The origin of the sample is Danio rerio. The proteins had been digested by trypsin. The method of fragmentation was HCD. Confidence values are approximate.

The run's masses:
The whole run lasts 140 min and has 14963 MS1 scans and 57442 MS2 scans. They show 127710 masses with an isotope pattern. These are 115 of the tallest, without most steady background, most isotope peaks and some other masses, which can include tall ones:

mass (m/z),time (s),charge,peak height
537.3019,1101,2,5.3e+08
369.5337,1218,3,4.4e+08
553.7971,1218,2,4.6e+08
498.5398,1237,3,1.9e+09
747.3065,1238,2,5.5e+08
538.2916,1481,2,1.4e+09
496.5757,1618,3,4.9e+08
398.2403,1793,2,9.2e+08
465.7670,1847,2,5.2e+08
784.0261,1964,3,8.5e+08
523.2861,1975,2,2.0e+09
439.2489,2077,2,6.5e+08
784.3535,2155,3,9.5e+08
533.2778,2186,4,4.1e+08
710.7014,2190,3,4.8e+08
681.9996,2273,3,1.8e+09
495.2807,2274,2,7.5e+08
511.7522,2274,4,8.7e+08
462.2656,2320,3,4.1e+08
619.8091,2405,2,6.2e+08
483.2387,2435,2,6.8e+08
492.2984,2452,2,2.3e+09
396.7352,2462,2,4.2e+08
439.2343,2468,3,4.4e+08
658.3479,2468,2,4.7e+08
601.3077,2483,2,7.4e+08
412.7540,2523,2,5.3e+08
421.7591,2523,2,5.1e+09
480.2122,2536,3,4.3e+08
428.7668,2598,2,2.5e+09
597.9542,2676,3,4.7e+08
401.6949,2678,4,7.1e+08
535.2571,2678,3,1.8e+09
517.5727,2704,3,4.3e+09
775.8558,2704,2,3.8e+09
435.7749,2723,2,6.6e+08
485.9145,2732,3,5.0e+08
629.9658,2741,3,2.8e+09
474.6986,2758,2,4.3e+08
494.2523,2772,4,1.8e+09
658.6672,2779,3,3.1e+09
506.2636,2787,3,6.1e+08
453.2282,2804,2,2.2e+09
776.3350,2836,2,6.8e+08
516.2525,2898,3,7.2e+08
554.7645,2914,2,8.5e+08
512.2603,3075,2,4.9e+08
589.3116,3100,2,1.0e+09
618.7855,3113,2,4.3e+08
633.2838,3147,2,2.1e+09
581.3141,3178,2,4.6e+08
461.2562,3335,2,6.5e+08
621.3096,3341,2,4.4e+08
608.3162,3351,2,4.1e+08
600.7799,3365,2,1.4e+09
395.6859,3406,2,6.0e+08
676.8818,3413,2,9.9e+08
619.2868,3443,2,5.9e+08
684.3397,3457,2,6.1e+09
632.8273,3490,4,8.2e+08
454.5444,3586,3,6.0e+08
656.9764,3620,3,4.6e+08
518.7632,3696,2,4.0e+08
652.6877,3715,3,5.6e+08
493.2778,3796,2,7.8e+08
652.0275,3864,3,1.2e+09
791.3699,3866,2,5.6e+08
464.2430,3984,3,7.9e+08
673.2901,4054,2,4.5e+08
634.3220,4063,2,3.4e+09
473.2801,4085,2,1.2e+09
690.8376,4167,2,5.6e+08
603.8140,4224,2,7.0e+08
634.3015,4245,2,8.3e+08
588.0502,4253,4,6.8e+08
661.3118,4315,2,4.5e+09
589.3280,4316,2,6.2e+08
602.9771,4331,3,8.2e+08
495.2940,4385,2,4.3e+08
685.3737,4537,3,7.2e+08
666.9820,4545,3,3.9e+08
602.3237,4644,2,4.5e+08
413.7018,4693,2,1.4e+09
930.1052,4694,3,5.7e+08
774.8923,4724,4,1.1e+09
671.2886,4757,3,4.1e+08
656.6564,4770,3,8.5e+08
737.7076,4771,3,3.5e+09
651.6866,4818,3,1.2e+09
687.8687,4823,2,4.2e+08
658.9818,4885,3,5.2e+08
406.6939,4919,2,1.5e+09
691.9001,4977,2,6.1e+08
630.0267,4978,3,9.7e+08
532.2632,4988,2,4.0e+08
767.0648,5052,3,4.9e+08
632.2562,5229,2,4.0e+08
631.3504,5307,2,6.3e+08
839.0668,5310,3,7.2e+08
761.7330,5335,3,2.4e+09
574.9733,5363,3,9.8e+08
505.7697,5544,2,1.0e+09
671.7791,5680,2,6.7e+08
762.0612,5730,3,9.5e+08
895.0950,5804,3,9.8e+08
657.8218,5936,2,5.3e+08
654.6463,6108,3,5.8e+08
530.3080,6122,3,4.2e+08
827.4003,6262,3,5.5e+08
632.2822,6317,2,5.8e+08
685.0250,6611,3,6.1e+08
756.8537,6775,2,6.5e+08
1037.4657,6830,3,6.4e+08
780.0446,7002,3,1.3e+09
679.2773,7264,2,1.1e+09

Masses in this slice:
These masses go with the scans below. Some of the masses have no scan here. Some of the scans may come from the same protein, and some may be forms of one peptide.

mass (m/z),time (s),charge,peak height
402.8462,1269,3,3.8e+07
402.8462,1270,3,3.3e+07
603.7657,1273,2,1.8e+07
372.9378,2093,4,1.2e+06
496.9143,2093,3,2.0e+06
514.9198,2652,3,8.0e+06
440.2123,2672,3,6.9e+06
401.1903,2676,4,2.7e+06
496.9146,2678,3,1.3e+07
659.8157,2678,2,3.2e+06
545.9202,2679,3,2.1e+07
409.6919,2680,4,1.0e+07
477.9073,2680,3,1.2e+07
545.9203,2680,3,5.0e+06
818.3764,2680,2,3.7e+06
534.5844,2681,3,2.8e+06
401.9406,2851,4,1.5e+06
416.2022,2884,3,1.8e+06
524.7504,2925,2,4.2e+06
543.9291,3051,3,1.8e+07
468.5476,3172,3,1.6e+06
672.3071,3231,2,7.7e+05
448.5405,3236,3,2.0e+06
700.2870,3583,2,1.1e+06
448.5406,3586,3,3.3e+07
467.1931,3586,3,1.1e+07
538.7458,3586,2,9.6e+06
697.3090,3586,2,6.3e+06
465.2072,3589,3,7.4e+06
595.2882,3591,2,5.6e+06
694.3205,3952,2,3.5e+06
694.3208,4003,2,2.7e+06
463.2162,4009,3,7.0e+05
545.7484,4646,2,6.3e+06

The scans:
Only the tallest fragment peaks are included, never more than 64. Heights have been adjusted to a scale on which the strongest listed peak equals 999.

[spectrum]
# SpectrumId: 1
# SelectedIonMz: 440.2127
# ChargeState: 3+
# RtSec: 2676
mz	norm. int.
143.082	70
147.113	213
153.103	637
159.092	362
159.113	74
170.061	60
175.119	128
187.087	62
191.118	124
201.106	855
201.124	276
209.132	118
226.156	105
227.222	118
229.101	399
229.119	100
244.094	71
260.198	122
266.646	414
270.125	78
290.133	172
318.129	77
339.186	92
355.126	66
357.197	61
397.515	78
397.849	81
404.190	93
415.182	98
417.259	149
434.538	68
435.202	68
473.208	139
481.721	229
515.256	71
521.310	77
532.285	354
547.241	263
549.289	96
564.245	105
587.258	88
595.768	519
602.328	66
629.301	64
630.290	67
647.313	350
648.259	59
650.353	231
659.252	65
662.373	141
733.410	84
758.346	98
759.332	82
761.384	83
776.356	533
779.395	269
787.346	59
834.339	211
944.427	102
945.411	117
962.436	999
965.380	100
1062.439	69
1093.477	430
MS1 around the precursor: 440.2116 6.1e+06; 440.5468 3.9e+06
Matched peaks:
mz,ion
147.113,y1 +K
417.259,y3 +RN
209.132,y3^2+
532.285,y4 +D
266.646,y4^2+
647.313,y5 +D
776.356,y6 +E
962.436,y7 +W
481.721,y7^2+
1093.477,y8 +M
547.241,y8^2+
595.768,y9^2+ +P
397.515,y9^3+
226.156,b2 +KP
357.197,b3 +M
787.346,b6 +WED
515.256,y4-NH3
629.301,y5-H2O
630.290,y5-NH3
758.346,y6-H2O
759.332,y6-NH3
944.427,y7-H2O
945.411,y7-NH3
473.208,y7-NH3^2+
587.258,y9-NH3^2+
339.186,b3-H2O
434.538,precursor-NH3^3+
201.106,internal PM-CO
229.101,internal PM
290.133,internal MW-CO
318.129,internal MW
415.182,internal PMW
659.252,internal PMWED
159.092,imm(W)
397.849,y9^3+ M+1
Call: KPMWEDDRNK (0.99)
From: Eukaryotic translation initiation factor 4E family member 1c isoform X1 (eif4e1c, A0AC58H109)

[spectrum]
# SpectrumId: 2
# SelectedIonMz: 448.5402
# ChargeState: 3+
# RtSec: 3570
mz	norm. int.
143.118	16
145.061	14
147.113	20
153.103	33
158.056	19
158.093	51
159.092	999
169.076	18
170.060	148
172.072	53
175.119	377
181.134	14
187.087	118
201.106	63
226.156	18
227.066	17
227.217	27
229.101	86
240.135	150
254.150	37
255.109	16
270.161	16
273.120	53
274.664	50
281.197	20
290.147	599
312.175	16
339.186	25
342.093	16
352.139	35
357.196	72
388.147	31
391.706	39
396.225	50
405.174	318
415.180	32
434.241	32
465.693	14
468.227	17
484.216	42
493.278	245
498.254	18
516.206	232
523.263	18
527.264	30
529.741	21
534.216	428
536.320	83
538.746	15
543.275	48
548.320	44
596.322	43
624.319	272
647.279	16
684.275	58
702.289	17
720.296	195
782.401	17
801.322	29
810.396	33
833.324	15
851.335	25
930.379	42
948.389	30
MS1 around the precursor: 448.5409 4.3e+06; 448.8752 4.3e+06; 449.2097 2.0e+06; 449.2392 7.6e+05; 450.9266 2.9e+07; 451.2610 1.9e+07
Matched peaks:
mz,ion
175.119,y1 +R
290.147,y2 +D
405.174,y3 +D
534.216,y4 +E
720.296,y5 +W
851.335,y6 +M
948.389,y7 +P
538.746,y8^2+ +K
396.225,b4
493.278,b5 +P
624.319,b6 +M
810.396,b7 +W
158.093,y1-NH3
273.120,y2-NH3
388.147,y3-NH3
516.206,y4-H2O
702.289,y5-H2O
352.139,y5-NH3^2+
833.324,y6-H2O
930.379,y7-H2O
465.693,y7-H2O^2+
529.741,y8-H2O^2+
240.135,a3
596.322,a6
782.401,a7
201.106,internal PM-CO
226.156,internal KP
229.101,internal PM
357.196,internal KPM
415.180,internal PMW
543.275,internal KPMW
159.092,imm(W)
Call: D[Dehydrated]GIKPMWEDDR (0.80)
From: Eukaryotic translation initiation factor 4E family member 1c isoform X1 (eif4e1c, A0AC58H109), if the peptide is right

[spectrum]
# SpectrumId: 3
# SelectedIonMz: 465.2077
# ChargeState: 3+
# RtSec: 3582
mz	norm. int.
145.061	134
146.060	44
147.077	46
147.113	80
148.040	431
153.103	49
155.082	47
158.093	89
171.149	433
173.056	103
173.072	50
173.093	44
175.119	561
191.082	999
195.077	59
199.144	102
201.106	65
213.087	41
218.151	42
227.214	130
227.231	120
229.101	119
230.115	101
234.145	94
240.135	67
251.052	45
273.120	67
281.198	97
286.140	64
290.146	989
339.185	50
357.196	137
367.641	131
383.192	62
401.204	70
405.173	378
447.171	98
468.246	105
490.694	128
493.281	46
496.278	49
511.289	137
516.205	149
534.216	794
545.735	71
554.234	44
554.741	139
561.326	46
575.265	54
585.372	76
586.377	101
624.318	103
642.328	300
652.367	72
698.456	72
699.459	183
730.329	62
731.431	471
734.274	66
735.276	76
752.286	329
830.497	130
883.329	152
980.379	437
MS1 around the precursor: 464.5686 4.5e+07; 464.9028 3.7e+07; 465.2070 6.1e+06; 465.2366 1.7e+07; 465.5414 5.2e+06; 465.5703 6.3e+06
Matched peaks:
mz,ion
175.119,y1 +R
290.146,y2 +D
405.173,y3 +D
534.216,y4 +E
752.286,y5 +W[Dioxidation]
883.329,y6 +M
980.379,y7 +P
490.694,y7^2+
554.741,y8^2+ +K
173.056,b2 +DG
286.140,b3 +I
511.289,b5 +KP
642.328,b6 +M
158.093,y1-NH3
273.120,y2-NH3
516.205,y4-H2O
734.274,y5-H2O
367.641,y5-H2O^2+
545.735,y8-H2O^2+
493.281,b5-H2O
624.318,b6-H2O
145.061,a2
201.106,internal PM-CO
229.101,internal PM
357.196,internal KPM
447.171,internal PMW[Dioxidation]
575.265,internal KPMW[Dioxidation]
Call: DGIKPMW[Dioxidation]EDDR (0.90)
From: Eukaryotic translation initiation factor 4E family member 1c isoform X1 (eif4e1c, A0AC58H109)

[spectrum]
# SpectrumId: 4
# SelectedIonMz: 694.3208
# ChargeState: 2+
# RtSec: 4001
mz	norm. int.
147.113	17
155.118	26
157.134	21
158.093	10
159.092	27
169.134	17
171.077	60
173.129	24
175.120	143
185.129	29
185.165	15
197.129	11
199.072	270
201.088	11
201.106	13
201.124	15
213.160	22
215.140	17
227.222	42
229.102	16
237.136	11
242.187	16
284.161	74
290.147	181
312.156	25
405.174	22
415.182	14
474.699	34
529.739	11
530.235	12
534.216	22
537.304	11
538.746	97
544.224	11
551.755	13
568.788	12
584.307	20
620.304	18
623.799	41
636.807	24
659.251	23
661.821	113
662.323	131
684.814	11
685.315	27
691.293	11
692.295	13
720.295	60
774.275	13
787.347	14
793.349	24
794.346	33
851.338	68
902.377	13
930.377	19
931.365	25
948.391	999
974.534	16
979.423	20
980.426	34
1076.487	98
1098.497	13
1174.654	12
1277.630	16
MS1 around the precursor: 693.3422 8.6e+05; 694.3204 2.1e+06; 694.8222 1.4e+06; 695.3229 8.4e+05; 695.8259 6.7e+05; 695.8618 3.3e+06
Against scan 3, the neutral mass is about 5.97 Da lighter. Recurring here: scan 3's y1, y2, y3 and y4.
Matched peaks:
mz,ion
175.120,y1 +R
290.147,y2 +D
405.174,y3 +D
534.216,y4 +E
720.295,y5 +W
851.338,y6 +M
948.391,y7 +P
474.699,y7^2+
1076.487,y8 +K
538.746,y8^2+
623.799,y10^2+ +GI
199.072,b2 +[Delta:H(2)C(2)]-DG
312.156,b3 +I
537.304,b5 +KP
1098.497,b9
158.093,y1-NH3
930.377,y7-H2O
931.365,y7-NH3
529.739,y8-H2O^2+
530.235,y8-NH3^2+
171.077,a2
284.161,a3
685.315,precursor-H2O^2+
201.106,internal PM-CO
229.102,internal PM
242.187,internal IK
415.182,internal PMW
544.224,internal PMWE
659.251,internal PMWED
774.275,internal PMWEDD
159.092,imm(W)
Call: [Delta:H(2)C(2)]-DGIKPMWEDDR (0.85)
From: Eukaryotic translation initiation factor 4E family member 1c isoform X1 (eif4e1c, A0AC58H109)

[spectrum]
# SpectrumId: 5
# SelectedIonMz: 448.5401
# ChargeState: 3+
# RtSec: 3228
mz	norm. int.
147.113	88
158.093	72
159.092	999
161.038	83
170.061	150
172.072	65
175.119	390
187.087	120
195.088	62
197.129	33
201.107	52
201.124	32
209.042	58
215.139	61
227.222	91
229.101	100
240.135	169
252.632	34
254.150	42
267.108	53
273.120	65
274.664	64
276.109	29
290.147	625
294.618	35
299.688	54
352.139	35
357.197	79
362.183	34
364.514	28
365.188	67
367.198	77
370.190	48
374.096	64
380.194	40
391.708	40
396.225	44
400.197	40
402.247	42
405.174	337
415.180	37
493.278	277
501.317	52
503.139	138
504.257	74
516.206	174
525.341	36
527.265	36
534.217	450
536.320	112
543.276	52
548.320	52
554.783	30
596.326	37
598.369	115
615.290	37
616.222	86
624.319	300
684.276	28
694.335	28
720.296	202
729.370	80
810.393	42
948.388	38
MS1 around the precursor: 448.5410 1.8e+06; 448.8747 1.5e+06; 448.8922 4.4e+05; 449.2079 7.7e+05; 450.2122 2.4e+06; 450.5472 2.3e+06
Against scan 4, this peptide measures about 44.03 Da lighter. Shared peaks include that scan's y1, y2, y3, y4, y5 and y7. Moved by the same mass: that scan's b5 to 493.278.
Matched peaks:
mz,ion
175.119,y1 +R
290.147,y2 +D
405.174,y3 +D
534.217,y4 +E
720.296,y5 +W
948.388,y7 +PM
396.225,b4
493.278,b5 +P
624.319,b6 +M
810.393,b7 +W
158.093,y1-NH3
273.120,y2-NH3
516.206,y4-H2O
352.139,y5-NH3^2+
615.290,y10-NH3^2+
240.135,a3
596.326,a6
201.107,internal PM-CO
229.101,internal PM
357.197,internal KPM
415.180,internal PMW
543.276,internal KPMW
159.092,imm(W)
Call: D[Dehydrated]GIKPMWEDDR (0.85)
From: Eukaryotic translation initiation factor 4E family member 1c isoform X1 (eif4e1c, A0AC58H109)

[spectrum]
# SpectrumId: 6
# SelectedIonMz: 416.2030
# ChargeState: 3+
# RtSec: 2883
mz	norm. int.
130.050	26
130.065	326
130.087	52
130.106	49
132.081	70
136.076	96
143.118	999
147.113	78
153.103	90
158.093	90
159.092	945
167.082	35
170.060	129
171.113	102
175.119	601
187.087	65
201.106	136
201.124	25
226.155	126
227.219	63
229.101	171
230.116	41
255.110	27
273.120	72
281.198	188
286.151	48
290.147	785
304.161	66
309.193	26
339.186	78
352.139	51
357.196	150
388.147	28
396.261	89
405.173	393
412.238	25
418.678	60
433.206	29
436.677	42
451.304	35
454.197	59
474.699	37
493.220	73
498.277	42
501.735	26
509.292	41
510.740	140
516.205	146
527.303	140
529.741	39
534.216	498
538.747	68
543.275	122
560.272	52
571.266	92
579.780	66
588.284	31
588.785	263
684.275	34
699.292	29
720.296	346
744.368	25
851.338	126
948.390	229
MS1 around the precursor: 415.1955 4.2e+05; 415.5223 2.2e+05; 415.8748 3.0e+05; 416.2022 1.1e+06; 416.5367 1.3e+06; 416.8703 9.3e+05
Compared with scan 5, this peptide measures about 97.01 Da lighter. Recurring here: that scan's y1, y2, y3, y4, y5 and y7. Shifted by that mass: scan 5's b5 to 396.261 (b4 here), b6 to 527.303 (b5 here).
Matched peaks:
mz,ion
175.119,y1 +R
290.147,y2 +D
405.173,y3 +D
534.216,y4 +E
720.296,y5 +W
851.338,y6 +M
948.390,y7 +P
474.699,y7^2+
538.747,y8^2+ +K
171.113,b2 +GI
396.261,b4 +KP
527.303,b5 +M
357.196,b6^2+ +W
158.093,y1-NH3
273.120,y2-NH3
388.147,y3-NH3
516.205,y4-H2O
352.139,y5-NH3^2+
529.741,y8-H2O^2+
153.103,b2-H2O
281.198,b3-H2O
509.292,b5-H2O
143.118,a2
201.106,internal PM-CO
226.155,internal KP
229.101,internal PM
543.275,internal KPMW
159.092,imm(W)
Call: GIKPMWEDDR (0.99)
From: Eukaryotic translation initiation factor 4E family member 1c isoform X1 (eif4e1c, A0AC58H109)

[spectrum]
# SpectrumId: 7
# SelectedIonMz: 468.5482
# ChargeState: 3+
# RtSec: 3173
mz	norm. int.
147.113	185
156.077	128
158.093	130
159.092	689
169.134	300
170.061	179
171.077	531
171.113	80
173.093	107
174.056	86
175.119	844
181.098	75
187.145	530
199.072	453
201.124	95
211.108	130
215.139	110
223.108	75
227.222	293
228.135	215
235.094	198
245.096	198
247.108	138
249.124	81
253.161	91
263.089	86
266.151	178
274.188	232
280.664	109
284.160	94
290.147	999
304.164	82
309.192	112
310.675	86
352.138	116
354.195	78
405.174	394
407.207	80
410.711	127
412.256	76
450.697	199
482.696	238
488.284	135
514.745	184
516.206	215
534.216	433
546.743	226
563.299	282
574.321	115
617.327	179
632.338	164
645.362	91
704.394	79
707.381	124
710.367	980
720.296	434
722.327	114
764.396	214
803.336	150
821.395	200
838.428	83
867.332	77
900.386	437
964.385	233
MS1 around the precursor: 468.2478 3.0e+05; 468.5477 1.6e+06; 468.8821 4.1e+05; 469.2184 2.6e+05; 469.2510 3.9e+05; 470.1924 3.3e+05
Against scan 4, this peptide measures about 16.00 Da heavier. Recurring here: scan 4's b2, y1, y2, y3, y4 and y5. Shifted by that mass, divided by the ion's charge: scan 4's y6 to 867.332, y7 to 964.385, y7^2+ to 482.696, y8^2+ to 546.743.
Matched peaks:
mz,ion
175.119,y1 +R
290.147,y2 +D
405.174,y3 +D
534.216,y4 +E
720.296,y5 +W
867.332,y6 +M[Oxidation]
964.385,y7 +P
482.696,y7^2+
546.743,y8^2+ +K
199.072,b2 +[Delta:H(2)C(2)]-DG
158.093,y1-NH3
516.206,y4-H2O
352.138,y5-NH3^2+
803.336,y6-CH4SO
900.386,y7-CH4SO
450.697,y7-CH4SO^2+
514.745,y8-CH4SO^2+
171.077,a2
284.160,a3
171.113,internal GI
245.096,internal PM[Oxidation]
159.092,imm(W)
Call: [Delta:H(2)C(2)]-DGIKPM[Oxidation]WEDDR (0.85)
From: Eukaryotic translation initiation factor 4E family member 1c isoform X1 (eif4e1c, A0AC58H109)

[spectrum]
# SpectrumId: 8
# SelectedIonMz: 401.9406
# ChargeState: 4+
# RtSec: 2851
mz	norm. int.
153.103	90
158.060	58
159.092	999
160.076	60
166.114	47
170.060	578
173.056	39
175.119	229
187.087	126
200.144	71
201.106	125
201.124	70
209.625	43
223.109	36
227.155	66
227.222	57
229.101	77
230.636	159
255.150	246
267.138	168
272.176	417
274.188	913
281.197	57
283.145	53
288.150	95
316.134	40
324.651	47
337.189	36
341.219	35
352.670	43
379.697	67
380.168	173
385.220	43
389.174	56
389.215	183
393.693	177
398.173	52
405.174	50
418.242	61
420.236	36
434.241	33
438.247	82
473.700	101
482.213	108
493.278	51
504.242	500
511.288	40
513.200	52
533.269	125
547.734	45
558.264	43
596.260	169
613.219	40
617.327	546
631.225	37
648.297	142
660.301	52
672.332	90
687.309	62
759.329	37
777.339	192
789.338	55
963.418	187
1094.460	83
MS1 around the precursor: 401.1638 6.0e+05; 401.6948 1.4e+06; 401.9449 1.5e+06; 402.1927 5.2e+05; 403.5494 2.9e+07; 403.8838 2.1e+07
Against scan 3, the neutral mass is about 211.13 Da heavier. Recurring here: that scan's b2 and b5. Shifted by that mass, divided by the ion's charge: scan 3's y5 to 963.418 (y7 here), y6 to 1094.460 (y8 here), y7^2+ to 596.260 (y9^2+ here), y8^2+ to 660.301 (y10^2+ here).
Matched peaks:
mz,ion
418.242,y3 +RN[Deamidated]K
209.625,y3^2+
533.269,y4 +D
267.138,y4^2+
648.297,y5 +D
324.651,y5^2+
777.339,y6 +E
389.174,y6^2+
963.418,y7 +W
482.213,y7^2+
1094.460,y8 +M
547.734,y8^2+
596.260,y9^2+ +P
660.301,y10^2+ +K
173.056,b2 +DG
511.288,b5 +IKP
759.329,y6-H2O
380.168,y6-H2O^2+
473.700,y7-NH3^2+
493.278,b5-H2O
159.092,imm(W)
Call: DGIKPMWEDDRN[Deamidated]K (0.99)
From: Eukaryotic translation initiation factor 4E family member 1c isoform X1 (eif4e1c, A0AC58H109)

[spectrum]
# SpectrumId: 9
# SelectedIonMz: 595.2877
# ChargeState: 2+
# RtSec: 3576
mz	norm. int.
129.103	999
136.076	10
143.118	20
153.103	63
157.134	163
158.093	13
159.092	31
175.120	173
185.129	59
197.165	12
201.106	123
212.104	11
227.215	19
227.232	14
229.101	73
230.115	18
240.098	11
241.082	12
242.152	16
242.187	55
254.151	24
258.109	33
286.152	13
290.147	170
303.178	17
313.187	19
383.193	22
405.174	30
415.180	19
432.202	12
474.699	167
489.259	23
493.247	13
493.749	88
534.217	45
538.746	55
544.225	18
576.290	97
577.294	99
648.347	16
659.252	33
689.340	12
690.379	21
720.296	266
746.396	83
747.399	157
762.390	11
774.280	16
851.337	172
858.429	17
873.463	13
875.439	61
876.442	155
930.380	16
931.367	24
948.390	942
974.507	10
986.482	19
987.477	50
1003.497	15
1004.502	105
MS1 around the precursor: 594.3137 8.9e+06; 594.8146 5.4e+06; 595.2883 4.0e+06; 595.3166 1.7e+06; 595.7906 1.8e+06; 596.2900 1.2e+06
Relative to scan 6, this peptide measures about 57.03 Da lighter. Recurring here: scan 6's y2, y3, y4, y5, y6, y7, y7^2+ and y8^2+.
Matched peaks:
mz,ion
175.120,y1 +R
290.147,y2 +D
405.174,y3 +D
534.217,y4 +E
720.296,y5 +W
851.337,y6 +M
948.390,y7 +P
474.699,y7^2+
538.746,y8^2+ +K
242.187,b2 +IK
158.093,y1-NH3
930.380,y7-H2O
931.367,y7-NH3
201.106,internal PM-CO
229.101,internal PM
415.180,internal PMW
544.225,internal PMWE
659.252,internal PMWED
774.280,internal PMWEDD
159.092,imm(W)
Call: IKPMWEDDR (0.99)
From: Eukaryotic translation initiation factor 4E family member 1c isoform X1 (eif4e1c, A0AC58H109)

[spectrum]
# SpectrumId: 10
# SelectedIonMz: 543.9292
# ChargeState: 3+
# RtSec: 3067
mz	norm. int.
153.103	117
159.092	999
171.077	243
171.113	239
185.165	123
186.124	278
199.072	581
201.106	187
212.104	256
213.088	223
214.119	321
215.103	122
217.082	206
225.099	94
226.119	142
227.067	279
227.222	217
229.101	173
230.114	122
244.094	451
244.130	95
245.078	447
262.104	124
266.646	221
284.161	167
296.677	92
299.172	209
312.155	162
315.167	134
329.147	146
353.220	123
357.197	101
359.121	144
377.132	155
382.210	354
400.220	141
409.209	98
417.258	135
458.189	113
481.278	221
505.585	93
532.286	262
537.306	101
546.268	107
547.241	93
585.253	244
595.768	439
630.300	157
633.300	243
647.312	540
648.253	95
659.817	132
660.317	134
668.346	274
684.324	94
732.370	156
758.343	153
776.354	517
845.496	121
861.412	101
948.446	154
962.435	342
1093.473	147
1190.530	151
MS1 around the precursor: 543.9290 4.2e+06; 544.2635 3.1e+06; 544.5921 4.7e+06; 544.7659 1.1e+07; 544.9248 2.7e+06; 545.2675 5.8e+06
Against scan 4, the neutral mass is about 242.14 Da heavier. Recurring here: that scan's b2, b3 and b5. Shifted by that mass: that scan's y1 to 417.258 (y3 here), y2 to 532.286 (y4 here), y3 to 647.312 (y5 here), y4 to 776.354 (y6 here), y5 to 962.435 (y7 here).
Matched peaks:
mz,ion
417.258,y3 +RNK
532.286,y4 +D
266.646,y4^2+
647.312,y5 +D
776.354,y6 +E
962.435,y7 +W
1093.473,y8 +M
547.241,y8^2+
1190.530,y9 +P
595.768,y9^2+
659.817,y10^2+ +K
199.072,b2 +[Delta:H(2)C(2)]-DG
312.155,b3 +I
537.306,b5 +KP
668.346,b6 +M
244.130,y2-NH3
758.343,y6-H2O
171.077,a2
284.161,a3
171.113,internal GI
201.106,internal PM-CO
217.082,internal ED-CO
227.067,internal ED-H2O
229.101,internal PM
245.078,internal ED
357.197,internal KPM
159.092,imm(W)
660.317,y10^2+ M+1
Call: [Delta:H(2)C(2)]-DGIKPMWEDDRNK (0.90)
From: Eukaryotic translation initiation factor 4E family member 1c isoform X1 (eif4e1c, A0AC58H109)

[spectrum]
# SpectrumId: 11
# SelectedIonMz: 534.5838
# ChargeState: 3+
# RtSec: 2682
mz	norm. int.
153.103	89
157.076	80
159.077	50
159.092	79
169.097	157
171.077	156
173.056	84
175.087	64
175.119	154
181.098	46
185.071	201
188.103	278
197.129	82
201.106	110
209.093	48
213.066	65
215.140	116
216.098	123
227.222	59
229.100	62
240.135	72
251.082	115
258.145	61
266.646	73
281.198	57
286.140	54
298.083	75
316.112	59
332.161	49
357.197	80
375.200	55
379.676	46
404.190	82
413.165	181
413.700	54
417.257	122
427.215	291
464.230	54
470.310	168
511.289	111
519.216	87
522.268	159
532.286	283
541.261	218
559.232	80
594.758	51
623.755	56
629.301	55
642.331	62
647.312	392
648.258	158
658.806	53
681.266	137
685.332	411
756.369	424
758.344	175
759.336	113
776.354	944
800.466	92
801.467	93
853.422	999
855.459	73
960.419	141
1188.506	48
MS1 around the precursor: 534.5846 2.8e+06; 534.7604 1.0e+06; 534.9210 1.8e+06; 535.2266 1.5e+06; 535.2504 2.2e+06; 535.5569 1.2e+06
Relative to scan 8, the neutral mass is about 3.00 Da lighter. Recurring here: scan 8's b2 and b5. Moved by the same mass, divided by the ion's charge: scan 8's y7 to 960.419, y9^2+ to 594.758, y10^2+ to 658.806.
Matched peaks:
mz,ion
417.257,y3 +RNK
532.286,y4 +D
266.646,y4^2+
647.312,y5 +D
758.344,y6 +E[Dehydrated]
379.676,y6^2+
960.419,y7 +W[Oxidation]
1188.506,y9 +PM
594.758,y9^2+
658.806,y10^2+ +K
173.056,b2 +DG
286.140,b3 +I
511.289,b5 +KP
642.331,b6 +M
629.301,y5-H2O
413.700,b7-H2O^2+
258.145,a3
357.197,internal KPM
159.092,imm(W)
Call: DGIKPMW[Oxidation]E[Dehydrated]DDRNK (0.85)
From: Eukaryotic translation initiation factor 4E family member 1c isoform X1 (eif4e1c, A0AC58H109)

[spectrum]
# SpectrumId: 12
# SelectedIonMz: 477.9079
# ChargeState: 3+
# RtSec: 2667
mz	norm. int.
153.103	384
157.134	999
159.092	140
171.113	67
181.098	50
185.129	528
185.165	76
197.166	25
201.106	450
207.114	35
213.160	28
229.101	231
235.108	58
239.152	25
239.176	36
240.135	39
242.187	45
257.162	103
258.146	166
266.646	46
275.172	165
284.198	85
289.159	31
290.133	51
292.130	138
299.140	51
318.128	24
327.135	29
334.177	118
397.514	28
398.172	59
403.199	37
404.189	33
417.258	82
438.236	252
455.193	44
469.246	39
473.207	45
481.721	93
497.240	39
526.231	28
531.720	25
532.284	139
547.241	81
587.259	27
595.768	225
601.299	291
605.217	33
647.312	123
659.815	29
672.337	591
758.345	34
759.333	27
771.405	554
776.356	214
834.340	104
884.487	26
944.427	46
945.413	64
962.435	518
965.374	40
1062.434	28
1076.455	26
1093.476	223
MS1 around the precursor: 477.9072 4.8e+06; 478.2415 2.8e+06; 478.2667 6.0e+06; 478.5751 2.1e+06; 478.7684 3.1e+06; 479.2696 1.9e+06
Against scan 1, the neutral mass is about 113.09 Da heavier. The peaks in common include that scan's y5, y6, y7, y7^2+, y8, y8^2+, y9^2+ and y9^3+.
Matched peaks:
mz,ion
417.258,y3 +RNK
532.284,y4 +D
266.646,y4^2+
647.312,y5 +D
776.356,y6 +E
962.435,y7 +W
481.721,y7^2+
1093.476,y8 +M
547.241,y8^2+
595.768,y9^2+ +P
397.514,y9^3+
659.815,y10^2+ +K
242.187,b2 +IK
758.345,y6-H2O
759.333,y6-NH3
944.427,y7-H2O
945.413,y7-NH3
473.207,y7-NH3^2+
1076.455,y8-NH3
587.259,y9-NH3^2+
159.092,imm(W)
Call: IKPMWEDDRNK (0.99)
From: Eukaryotic translation initiation factor 4E family member 1c isoform X1 (eif4e1c, A0AC58H109)

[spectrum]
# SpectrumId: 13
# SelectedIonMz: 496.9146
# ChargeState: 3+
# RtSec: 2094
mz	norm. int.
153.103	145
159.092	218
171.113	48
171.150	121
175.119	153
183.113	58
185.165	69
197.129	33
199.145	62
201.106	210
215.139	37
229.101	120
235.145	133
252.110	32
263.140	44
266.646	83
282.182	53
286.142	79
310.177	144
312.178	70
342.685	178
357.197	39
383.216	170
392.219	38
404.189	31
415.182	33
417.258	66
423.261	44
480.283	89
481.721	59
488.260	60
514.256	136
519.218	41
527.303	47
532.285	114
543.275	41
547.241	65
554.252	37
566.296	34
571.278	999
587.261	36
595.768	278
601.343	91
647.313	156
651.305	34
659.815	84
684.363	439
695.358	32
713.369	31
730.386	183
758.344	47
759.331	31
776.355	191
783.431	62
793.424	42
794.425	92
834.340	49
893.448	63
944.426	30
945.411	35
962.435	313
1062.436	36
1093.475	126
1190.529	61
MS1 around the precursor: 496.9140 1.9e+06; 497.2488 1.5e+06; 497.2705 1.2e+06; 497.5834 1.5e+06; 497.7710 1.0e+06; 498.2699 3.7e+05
Relative to scan 12, the neutral mass is about 57.02 Da heavier. Shared peaks include scan 12's y5, y6, y7, y7^2+, y8, y8^2+, y9^2+ and y10^2+.
Matched peaks:
mz,ion
417.258,y3 +RNK
532.285,y4 +D
266.646,y4^2+
647.313,y5 +D
776.355,y6 +E
962.435,y7 +W
481.721,y7^2+
1093.475,y8 +M
547.241,y8^2+
1190.529,y9 +P
595.768,y9^2+
659.815,y10^2+ +K
171.113,b2 +GI
527.303,b5 +KPM
357.197,b6^2+ +W
758.344,y6-H2O
759.331,y6-NH3
944.426,y7-H2O
945.411,y7-NH3
587.261,y9-NH3^2+
651.305,y10-NH3^2+
153.103,b2-H2O
282.182,b3-NH3
415.182,internal PMW
543.275,internal KPMW
159.092,imm(W)
Call: GIKPMWEDDRNK (0.99)
From: Eukaryotic translation initiation factor 4E family member 1c isoform X1 (eif4e1c, A0AC58H109)

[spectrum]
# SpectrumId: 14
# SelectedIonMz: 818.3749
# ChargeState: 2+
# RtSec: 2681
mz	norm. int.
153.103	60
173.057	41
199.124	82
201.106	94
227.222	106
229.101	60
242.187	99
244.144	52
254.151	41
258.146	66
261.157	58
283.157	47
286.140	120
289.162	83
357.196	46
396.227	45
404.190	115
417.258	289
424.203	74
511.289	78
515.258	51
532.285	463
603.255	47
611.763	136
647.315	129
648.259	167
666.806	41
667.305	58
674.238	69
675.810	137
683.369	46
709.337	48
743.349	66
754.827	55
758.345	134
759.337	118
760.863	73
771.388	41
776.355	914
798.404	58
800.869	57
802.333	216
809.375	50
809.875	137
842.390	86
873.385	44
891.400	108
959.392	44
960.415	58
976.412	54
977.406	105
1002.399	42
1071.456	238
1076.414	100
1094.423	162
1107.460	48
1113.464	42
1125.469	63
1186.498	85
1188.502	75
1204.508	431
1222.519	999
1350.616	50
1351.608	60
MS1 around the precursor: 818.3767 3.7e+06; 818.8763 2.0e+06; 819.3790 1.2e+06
Against scan 3, this peptide measures about 242.13 Da heavier. Shared peaks include that scan's b2, b3 and b5. Moved by the same mass: scan 3's y1 to 417.258 (y3 here), y2 to 532.285 (y4 here), y3 to 647.315 (y5 here), y4 to 776.355 (y6 here), y6 to 1125.469 (y8 here).
Matched peaks:
mz,ion
261.157,y2 +NK
417.258,y3 +R
532.285,y4 +D
647.315,y5 +D
776.355,y6 +E
1125.469,y8 +MW[Dioxidation]
1222.519,y9 +P
611.763,y9^2+
1350.616,y10 +K
675.810,y10^2+
760.863,y12^2+ +GI
173.057,b2 +DG
286.140,b3 +I
511.289,b5 +KP
515.258,y4-NH3
758.345,y6-H2O
976.412,y7-H2O
977.406,y7-NH3
1107.460,y8-H2O
1204.508,y9-H2O
603.255,y9-NH3^2+
666.806,y10-H2O^2+
396.227,b4-H2O
842.390,b7-H2O
258.146,a3
809.375,precursor-H2O^2+
201.106,internal PM-CO
229.101,internal PM
242.187,internal IK
357.196,internal KPM
667.305,y10-H2O^2+ M+1
1351.608,y10 M+1
Call: DGIKPMW[Dioxidation]EDDRNK (0.90)
From: Eukaryotic translation initiation factor 4E family member 1c isoform X1 (eif4e1c, A0AC58H109)

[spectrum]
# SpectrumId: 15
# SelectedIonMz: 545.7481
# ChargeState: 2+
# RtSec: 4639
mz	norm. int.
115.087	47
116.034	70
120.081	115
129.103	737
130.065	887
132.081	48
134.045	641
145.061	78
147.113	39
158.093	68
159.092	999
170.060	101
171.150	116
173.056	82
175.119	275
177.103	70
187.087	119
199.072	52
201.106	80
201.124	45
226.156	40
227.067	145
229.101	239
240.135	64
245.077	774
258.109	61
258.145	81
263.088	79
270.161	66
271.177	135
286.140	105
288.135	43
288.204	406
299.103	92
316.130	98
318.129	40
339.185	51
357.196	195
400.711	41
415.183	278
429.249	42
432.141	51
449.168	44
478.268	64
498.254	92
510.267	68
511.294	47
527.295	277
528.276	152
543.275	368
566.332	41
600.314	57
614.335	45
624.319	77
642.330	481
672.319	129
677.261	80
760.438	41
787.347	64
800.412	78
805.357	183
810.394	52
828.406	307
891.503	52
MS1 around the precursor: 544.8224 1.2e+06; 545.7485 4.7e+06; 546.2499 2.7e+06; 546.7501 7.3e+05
Against scan 3, the neutral mass is about 303.12 Da lighter. The peaks in common include scan 3's b2, b3, b5 and b6. Shifted by that mass: that scan's y5 to 449.168 (y3 here), y7 to 677.261 (y5 here).
Matched peaks:
mz,ion
134.045,y1 +D
263.088,y2 +E
449.168,y3 +W
677.261,y5 +PM
805.357,y6 +K
173.056,b2 +DG
286.140,b3 +I
511.294,b5 +KP
642.330,b6 +M
828.406,b7 +W
116.034,y1-H2O
245.077,y2-H2O
787.347,y6-H2O
624.319,b6-H2O
810.394,b7-H2O
145.061,a2
258.145,a3
614.335,a6
800.412,a7
201.106,internal PM-CO
226.156,internal KP
229.101,internal PM
288.135,internal WE-CO
316.130,internal WE
318.129,internal MW
357.196,internal KPM
415.183,internal PMW
543.275,internal KPMW
159.092,imm(W)
Call: DGIKPMWED (0.99)
From: Eukaryotic translation initiation factor 4E family member 1c isoform X1 (eif4e1c, A0AC58H109)

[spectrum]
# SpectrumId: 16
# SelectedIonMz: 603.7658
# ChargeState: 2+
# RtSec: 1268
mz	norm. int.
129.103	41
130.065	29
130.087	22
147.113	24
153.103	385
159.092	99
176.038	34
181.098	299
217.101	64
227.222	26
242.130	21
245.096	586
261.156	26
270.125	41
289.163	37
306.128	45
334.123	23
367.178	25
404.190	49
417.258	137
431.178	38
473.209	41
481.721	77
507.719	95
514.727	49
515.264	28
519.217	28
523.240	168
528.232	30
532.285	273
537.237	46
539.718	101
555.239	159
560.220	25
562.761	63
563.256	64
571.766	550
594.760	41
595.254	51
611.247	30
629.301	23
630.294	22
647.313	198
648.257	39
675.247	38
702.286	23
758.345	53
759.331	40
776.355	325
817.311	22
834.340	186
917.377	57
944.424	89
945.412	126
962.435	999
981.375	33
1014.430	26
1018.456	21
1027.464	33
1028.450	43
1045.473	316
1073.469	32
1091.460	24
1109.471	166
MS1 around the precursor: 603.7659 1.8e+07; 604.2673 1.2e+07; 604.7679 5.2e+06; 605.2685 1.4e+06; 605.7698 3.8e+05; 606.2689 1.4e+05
Relative to scan 1, the neutral mass is about 112.10 Da lighter. The peaks in common include that scan's y1, y3, y4, y5, y6, y7 and y7^2+. Shifted by that mass: scan 1's b3 to 245.096 (b2 here), b6 to 675.247 (b5 here).
Matched peaks:
mz,ion
147.113,y1 +K
261.156,y2 +N
417.258,y3 +R
532.285,y4 +D
647.313,y5 +D
776.355,y6 +E
962.435,y7 +W
481.721,y7^2+
1109.471,y8 +M[Oxidation]
555.239,y8^2+
245.096,b2 +PM[Oxidation]
431.178,b3 +W
560.220,b4 +E
675.247,b5 +D
129.103,y1-H2O
130.087,y1-NH3
515.264,y4-NH3
629.301,y5-H2O
758.345,y6-H2O
759.331,y6-NH3
944.424,y7-H2O
945.412,y7-NH3
473.209,y7-NH3^2+
1045.473,y8-CH4SO
1091.460,y8-H2O
523.240,y8-CH4SO^2+
181.098,b2-CH4SO
367.178,b3-CH4SO
611.247,b5-CH4SO
217.101,a2
571.766,precursor-CH4SO^2+
594.760,precursor-H2O^2+
595.254,precursor-NH3^2+
306.128,internal M[Oxidation]W-CO
334.123,internal M[Oxidation]W
159.092,imm(W)
Call: PM[Oxidation]WEDDRNK (0.99)
From: Eukaryotic translation initiation factor 4E family member 1c isoform X1 (eif4e1c, A0AC58H109)

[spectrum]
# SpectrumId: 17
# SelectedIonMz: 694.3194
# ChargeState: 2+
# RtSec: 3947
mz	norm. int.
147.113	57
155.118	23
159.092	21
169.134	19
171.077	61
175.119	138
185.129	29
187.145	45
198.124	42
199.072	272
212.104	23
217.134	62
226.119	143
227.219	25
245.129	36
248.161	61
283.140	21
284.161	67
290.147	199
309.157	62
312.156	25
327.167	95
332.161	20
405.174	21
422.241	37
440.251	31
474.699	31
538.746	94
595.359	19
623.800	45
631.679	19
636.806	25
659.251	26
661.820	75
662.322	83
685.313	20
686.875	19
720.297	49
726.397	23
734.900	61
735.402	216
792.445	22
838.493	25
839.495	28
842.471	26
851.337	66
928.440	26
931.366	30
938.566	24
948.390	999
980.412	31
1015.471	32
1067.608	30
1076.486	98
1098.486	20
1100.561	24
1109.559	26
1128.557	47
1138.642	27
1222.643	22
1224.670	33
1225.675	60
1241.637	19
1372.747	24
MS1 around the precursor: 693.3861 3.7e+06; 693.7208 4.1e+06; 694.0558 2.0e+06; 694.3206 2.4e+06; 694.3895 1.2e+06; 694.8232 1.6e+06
Same precursor as scan 4. Recurring here: scan 4's y3, y5, y6, y7, y7^2+, y8, y8^2+ and y10^2+.
Matched peaks:
mz,ion
175.119,y1 +R
290.147,y2 +D
405.174,y3 +D
720.297,y5 +WE
851.337,y6 +M
948.390,y7 +P
474.699,y7^2+
1076.486,y8 +K
538.746,y8^2+
623.800,y10^2+ +GI
199.072,b2 +[Delta:H(2)C(2)]-DG
312.156,b3 +I
440.251,b4 +K
1098.486,b9
931.366,y7-NH3
422.241,b4-H2O
171.077,a2
284.161,a3
685.313,precursor-H2O^2+
659.251,internal PMWED
159.092,imm(W)
Call: [Delta:H(2)C(2)]-DGIKPMWEDDR (0.80)
From: Eukaryotic translation initiation factor 4E family member 1c isoform X1 (eif4e1c, A0AC58H109), if the peptide is right

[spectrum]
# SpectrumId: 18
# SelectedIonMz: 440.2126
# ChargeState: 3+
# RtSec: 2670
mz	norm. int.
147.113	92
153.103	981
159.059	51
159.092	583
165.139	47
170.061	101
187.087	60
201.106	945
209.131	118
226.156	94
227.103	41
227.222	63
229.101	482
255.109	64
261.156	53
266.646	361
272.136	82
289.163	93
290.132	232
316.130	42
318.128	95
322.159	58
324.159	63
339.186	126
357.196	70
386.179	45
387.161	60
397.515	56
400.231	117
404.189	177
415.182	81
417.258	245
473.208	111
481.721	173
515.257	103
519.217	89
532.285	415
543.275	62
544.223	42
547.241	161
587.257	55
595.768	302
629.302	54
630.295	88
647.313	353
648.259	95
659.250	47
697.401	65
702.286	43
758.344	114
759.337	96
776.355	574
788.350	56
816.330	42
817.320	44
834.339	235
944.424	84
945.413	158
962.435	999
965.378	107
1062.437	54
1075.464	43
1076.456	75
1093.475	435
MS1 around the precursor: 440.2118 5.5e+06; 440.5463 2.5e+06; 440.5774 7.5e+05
The same precursor as scan 1 and at about the same time. Shared peaks include that scan's y5, y6, y7, y7^2+, y8, y8^2+, y9^2+ and y9^3+.
Matched peaks:
mz,ion
147.113,y1 +K
261.156,y2 +N
417.258,y3 +R
209.131,y3^2+
532.285,y4 +D
266.646,y4^2+
647.313,y5 +D
324.159,y5^2+
776.355,y6 +E
962.435,y7 +W
481.721,y7^2+
1093.475,y8 +M
547.241,y8^2+
595.768,y9^2+ +P
397.515,y9^3+
226.156,b2 +KP
357.196,b3 +M
543.275,b4 +W
400.231,y3-NH3
515.257,y4-NH3
629.302,y5-H2O
758.344,y6-H2O
944.424,y7-H2O
945.413,y7-NH3
473.208,y7-NH3^2+
1075.464,y8-H2O
1076.456,y8-NH3
587.257,y9-NH3^2+
339.186,b3-H2O
201.106,internal PM-CO
229.101,internal PM
272.136,internal DR
290.132,internal MW-CO
316.130,internal WE
318.128,internal MW
386.179,internal DRN
387.161,internal DDR
415.182,internal PMW
544.223,internal PMWE
659.250,internal PMWED
159.092,imm(W)
Call: KPMWEDDRNK (0.99)
From: Eukaryotic translation initiation factor 4E family member 1c isoform X1 (eif4e1c, A0AC58H109)

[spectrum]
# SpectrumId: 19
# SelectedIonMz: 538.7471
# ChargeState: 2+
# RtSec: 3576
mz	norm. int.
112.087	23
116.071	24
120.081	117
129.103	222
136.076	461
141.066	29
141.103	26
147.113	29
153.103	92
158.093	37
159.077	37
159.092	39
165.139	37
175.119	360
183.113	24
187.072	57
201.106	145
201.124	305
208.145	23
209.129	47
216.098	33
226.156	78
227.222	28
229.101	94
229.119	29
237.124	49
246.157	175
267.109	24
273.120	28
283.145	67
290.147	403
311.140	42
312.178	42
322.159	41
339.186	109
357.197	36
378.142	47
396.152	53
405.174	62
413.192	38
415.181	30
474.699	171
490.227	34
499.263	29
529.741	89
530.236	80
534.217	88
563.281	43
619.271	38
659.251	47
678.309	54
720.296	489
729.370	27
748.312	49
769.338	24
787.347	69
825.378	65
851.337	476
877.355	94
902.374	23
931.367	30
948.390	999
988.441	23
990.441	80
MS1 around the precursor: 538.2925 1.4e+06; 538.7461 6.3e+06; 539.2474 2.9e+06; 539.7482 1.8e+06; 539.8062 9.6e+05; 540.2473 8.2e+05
Against scan 9, the neutral mass is about 113.08 Da lighter. The peaks in common include that scan's y1, y2, y3, y4, y5, y6, y7 and y7^2+.
Matched peaks:
mz,ion
175.119,y1 +R
290.147,y2 +D
405.174,y3 +D
534.217,y4 +E
720.296,y5 +W
851.337,y6 +M
948.390,y7 +P
474.699,y7^2+
226.156,b2 +KP
357.197,b3 +M
787.347,b6 +WED
902.374,b7 +D
158.093,y1-NH3
273.120,y2-NH3
931.367,y7-NH3
208.145,b2-H2O
209.129,b2-NH3
339.186,b3-H2O
769.338,b6-H2O
529.741,precursor-H2O^2+
530.236,precursor-NH3^2+
201.106,internal PM-CO
229.101,internal PM
415.181,internal PMW
659.251,internal PMWED
112.087,imm(R-NH3)
159.092,imm(W)
Call: KPMWEDDR (0.99)
From: Eukaryotic translation initiation factor 4E family member 1c isoform X1 (eif4e1c, A0AC58H109)

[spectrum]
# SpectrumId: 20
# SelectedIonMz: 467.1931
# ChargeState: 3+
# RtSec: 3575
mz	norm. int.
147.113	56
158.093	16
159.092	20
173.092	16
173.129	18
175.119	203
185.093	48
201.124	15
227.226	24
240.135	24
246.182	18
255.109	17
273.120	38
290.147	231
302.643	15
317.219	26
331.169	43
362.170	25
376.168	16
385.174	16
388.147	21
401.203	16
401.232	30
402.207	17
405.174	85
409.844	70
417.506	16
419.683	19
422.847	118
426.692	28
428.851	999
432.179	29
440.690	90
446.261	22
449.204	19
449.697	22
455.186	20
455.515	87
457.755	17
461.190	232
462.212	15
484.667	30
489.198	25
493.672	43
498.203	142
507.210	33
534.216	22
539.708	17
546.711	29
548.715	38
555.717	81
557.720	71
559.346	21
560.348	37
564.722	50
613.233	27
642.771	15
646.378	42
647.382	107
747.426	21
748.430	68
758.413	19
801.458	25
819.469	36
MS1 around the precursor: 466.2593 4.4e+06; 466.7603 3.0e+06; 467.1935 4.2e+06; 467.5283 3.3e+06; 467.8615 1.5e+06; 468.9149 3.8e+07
Against scan 3, this peptide measures about 5.96 Da heavier. Recurring here: scan 3's y1, y2 and y3. Shifted by that mass, divided by the ion's charge: scan 3's y7^2+ to 493.672, y8^2+ to 557.720.
Matched peaks:
mz,ion
175.119,y1 +R
290.147,y2 +D
405.174,y3 +D
493.672,y7^2+
557.720,y8^2+ +K
409.844,y9^3+ +I
642.771,y10^2+ +G
428.851,y10^3+
498.203,b8^2+
555.717,b9^2+ +D
613.233,b10^2+ +D
158.093,y1-NH3
273.120,y2-NH3
388.147,y3-NH3
484.667,y7-H2O^2+
548.715,y8-H2O^2+
489.198,b8-H2O^2+
546.711,b9-H2O^2+
461.190,precursor-H2O^3+
159.092,imm(W)
Call: DGIKPMWEDDR + a calcium ion in place of two protons (+37.947 Da) (site open) (0.90)
From: Eukaryotic translation initiation factor 4E family member 1c isoform X1 (eif4e1c, A0AC58H109)

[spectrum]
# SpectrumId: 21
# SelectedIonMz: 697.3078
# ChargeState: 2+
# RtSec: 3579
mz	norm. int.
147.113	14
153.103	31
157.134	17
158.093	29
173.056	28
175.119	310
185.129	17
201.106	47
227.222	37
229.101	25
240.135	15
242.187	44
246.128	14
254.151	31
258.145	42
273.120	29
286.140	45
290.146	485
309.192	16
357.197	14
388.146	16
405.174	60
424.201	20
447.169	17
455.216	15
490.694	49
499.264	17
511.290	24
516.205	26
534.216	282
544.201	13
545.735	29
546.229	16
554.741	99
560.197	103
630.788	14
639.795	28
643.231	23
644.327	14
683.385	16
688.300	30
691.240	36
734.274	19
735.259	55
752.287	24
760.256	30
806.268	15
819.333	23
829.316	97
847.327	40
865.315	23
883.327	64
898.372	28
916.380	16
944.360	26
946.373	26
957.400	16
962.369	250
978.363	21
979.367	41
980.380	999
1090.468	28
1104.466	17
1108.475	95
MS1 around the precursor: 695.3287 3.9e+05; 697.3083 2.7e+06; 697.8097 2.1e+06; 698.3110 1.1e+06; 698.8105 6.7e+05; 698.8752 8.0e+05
Same neutral mass as scan 3, at another charge and at about the same time. Recurring here: that scan's y2, y3, y4, y5, y6, y7, y7^2+ and y8^2+.
Matched peaks:
mz,ion
175.119,y1 +R
290.146,y2 +D
405.174,y3 +D
534.216,y4 +E
752.287,y5 +W[Dioxidation]
883.327,y6 +M
980.380,y7 +P
490.694,y7^2+
1108.475,y8 +K
554.741,y8^2+
639.795,y10^2+ +GI
173.056,b2 +DG
286.140,b3 +I
511.290,b5 +KP
1104.466,b9
158.093,y1-NH3
273.120,y2-NH3
388.146,y3-NH3
516.205,y4-H2O
734.274,y5-H2O
735.259,y5-NH3
865.315,y6-H2O
962.369,y7-H2O
1090.468,y8-H2O
545.735,y8-H2O^2+
546.229,y8-NH3^2+
630.788,y10-H2O^2+
258.145,a3
688.300,precursor-H2O^2+
201.106,internal PM-CO
229.101,internal PM
242.187,internal IK
357.197,internal KPM
447.169,internal PMW[Dioxidation]
691.240,internal PMW[Dioxidation]ED
806.268,internal PMW[Dioxidation]EDD
Call: DGIKPMW[Dioxidation]EDDR (0.90)
From: Eukaryotic translation initiation factor 4E family member 1c isoform X1 (eif4e1c, A0AC58H109)

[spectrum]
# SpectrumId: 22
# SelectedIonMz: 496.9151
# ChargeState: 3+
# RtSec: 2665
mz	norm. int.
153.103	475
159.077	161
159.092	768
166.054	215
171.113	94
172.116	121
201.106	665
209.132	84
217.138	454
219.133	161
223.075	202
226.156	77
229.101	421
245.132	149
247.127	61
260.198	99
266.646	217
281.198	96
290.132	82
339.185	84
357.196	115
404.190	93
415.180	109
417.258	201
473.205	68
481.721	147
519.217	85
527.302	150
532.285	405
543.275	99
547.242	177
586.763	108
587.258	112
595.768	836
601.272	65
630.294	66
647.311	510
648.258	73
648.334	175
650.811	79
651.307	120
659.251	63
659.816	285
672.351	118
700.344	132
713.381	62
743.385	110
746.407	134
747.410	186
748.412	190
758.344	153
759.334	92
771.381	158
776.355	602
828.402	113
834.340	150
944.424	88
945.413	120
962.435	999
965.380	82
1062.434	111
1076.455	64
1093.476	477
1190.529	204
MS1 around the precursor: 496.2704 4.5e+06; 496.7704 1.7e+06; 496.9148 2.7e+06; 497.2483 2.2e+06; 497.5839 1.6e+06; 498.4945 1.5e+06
Same precursor as scan 13, but 10 min later. Recurring here: scan 13's y6, y7, y7^2+, y8, y8^2+, y9, y9^2+ and y10^2+.
Matched peaks:
mz,ion
417.258,y3 +RNK
209.132,y3^2+
532.285,y4 +D
266.646,y4^2+
647.311,y5 +D
776.355,y6 +E
962.435,y7 +W
481.721,y7^2+
1093.476,y8 +M
547.242,y8^2+
1190.529,y9 +P
595.768,y9^2+
659.816,y10^2+ +K
171.113,b2 +GI
527.302,b5 +KPM
713.381,b6 +W
357.196,b6^2+
758.344,y6-H2O
759.334,y6-NH3
944.424,y7-H2O
945.413,y7-NH3
473.205,y7-NH3^2+
1076.455,y8-NH3
586.763,y9-H2O^2+
587.258,y9-NH3^2+
650.811,y10-H2O^2+
651.307,y10-NH3^2+
153.103,b2-H2O
281.198,b3-H2O
201.106,internal PM-CO
226.156,internal KP
229.101,internal PM
415.180,internal PMW
543.275,internal KPMW
659.251,internal PMWED
159.092,imm(W)
Call: GIKPMWEDDRNK (0.99)
From: Eukaryotic translation initiation factor 4E family member 1c isoform X1 (eif4e1c, A0AC58H109)

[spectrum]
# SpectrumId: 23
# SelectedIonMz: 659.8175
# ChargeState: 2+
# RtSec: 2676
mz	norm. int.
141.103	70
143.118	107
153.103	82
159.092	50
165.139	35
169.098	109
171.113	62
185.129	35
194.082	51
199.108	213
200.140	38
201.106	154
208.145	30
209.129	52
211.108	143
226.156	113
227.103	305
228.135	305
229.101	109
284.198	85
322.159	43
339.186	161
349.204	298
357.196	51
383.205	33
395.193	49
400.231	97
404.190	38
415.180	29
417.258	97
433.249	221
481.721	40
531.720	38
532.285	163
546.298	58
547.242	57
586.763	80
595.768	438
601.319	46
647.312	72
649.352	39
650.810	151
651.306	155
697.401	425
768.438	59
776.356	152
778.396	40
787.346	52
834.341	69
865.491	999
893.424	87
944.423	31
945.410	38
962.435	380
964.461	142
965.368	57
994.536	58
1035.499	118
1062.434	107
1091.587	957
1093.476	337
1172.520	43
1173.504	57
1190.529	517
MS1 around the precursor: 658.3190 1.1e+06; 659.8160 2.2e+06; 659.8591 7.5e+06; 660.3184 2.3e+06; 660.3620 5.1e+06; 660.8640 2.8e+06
Same neutral mass as scan 1, in a different charge state and at about the same time. Recurring here: scan 1's y4, y5, y6, y7, y7^2+, y8, y8^2+ and y9^2+.
Matched peaks:
mz,ion
417.258,y3 +RNK
532.285,y4 +D
647.312,y5 +D
776.356,y6 +E
962.435,y7 +W
481.721,y7^2+
1093.476,y8 +M
547.242,y8^2+
1190.529,y9 +P
595.768,y9^2+
226.156,b2 +KP
357.196,b3 +M
787.346,b6 +WED
1172.520,b9 +DRN
586.763,b9^2+
400.231,y3-NH3
944.423,y7-H2O
945.410,y7-NH3
1173.504,y9-NH3
208.145,b2-H2O
209.129,b2-NH3
339.186,b3-H2O
650.810,precursor-H2O^2+
651.306,precursor-NH3^2+
415.180,internal PMW
159.092,imm(W)
Call: KPMWEDDRNK (0.99)
From: Eukaryotic translation initiation factor 4E family member 1c isoform X1 (eif4e1c, A0AC58H109)

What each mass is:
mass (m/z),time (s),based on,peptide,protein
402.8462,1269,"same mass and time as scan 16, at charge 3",PM[Oxidation]WEDDRNK,eif4e1c
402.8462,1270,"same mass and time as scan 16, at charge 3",PM[Oxidation]WEDDRNK,eif4e1c
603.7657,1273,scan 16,PM[Oxidation]WEDDRNK,eif4e1c
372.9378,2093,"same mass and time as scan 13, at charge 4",GIKPMWEDDRNK,eif4e1c
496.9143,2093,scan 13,GIKPMWEDDRNK,eif4e1c
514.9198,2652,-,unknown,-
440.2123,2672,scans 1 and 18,KPMWEDDRNK,eif4e1c
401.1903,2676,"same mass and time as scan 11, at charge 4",DGIKPMW[Oxidation]E[Dehydrated]DDRNK,eif4e1c
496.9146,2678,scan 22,GIKPMWEDDRNK,eif4e1c
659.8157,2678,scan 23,KPMWEDDRNK,eif4e1c
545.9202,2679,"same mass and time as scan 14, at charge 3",DGIKPMW[Dioxidation]EDDRNK,eif4e1c
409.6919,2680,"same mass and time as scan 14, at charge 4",DGIKPMW[Dioxidation]EDDRNK,eif4e1c
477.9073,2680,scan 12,IKPMWEDDRNK,eif4e1c
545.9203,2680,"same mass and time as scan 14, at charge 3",DGIKPMW[Dioxidation]EDDRNK,eif4e1c
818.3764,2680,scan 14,DGIKPMW[Dioxidation]EDDRNK,eif4e1c
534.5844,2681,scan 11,DGIKPMW[Oxidation]E[Dehydrated]DDRNK,eif4e1c
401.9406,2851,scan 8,DGIKPMWEDDRN[Deamidated]K,eif4e1c
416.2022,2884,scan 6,GIKPMWEDDR,eif4e1c
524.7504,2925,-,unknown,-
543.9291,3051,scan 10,[Delta:H(2)C(2)]-DGIKPMWEDDRNK,eif4e1c
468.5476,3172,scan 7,[Delta:H(2)C(2)]-DGIKPM[Oxidation]WEDDR,eif4e1c
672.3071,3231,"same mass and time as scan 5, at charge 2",D[Dehydrated]GIKPMWEDDR,eif4e1c
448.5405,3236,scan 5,D[Dehydrated]GIKPMWEDDR,eif4e1c
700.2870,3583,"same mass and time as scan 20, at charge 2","DGIKPMWEDDR and a calcium ion in place of two protons (+37.947 Da), position not fixed by the fragments",eif4e1c
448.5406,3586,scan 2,D[Dehydrated]GIKPMWEDDR (uncertain),"eif4e1c, if the peptide is right"
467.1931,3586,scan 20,"DGIKPMWEDDR plus a calcium ion in place of two protons (+37.947 Da), site not determined",eif4e1c
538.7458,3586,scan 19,KPMWEDDR,eif4e1c
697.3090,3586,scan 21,DGIKPMW[Dioxidation]EDDR,eif4e1c
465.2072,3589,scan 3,DGIKPMW[Dioxidation]EDDR,eif4e1c
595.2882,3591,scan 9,IKPMWEDDR,eif4e1c
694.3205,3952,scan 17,[Delta:H(2)C(2)]-DGIKPMWEDDR (uncertain),"eif4e1c, if the peptide is right"
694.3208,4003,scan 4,[Delta:H(2)C(2)]-DGIKPMWEDDR,eif4e1c
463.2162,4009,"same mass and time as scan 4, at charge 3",[Delta:H(2)C(2)]-DGIKPMWEDDR,eif4e1c
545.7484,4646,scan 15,DGIKPMWED,eif4e1c

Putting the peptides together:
- Scans 1, 3, 4, 5, 6, 7, 8, 9, 10, 11, 12, 13, 14, 15, 16, 18, 19, 20, 21, 22 and 23: 10 peptides of Eukaryotic translation initiation factor 4E family member 1c isoform X1 (eif4e1c, A0AC58H109). These scans cover residues 109-121 of its 264 residues. Scans 2 and 17 may belong here too.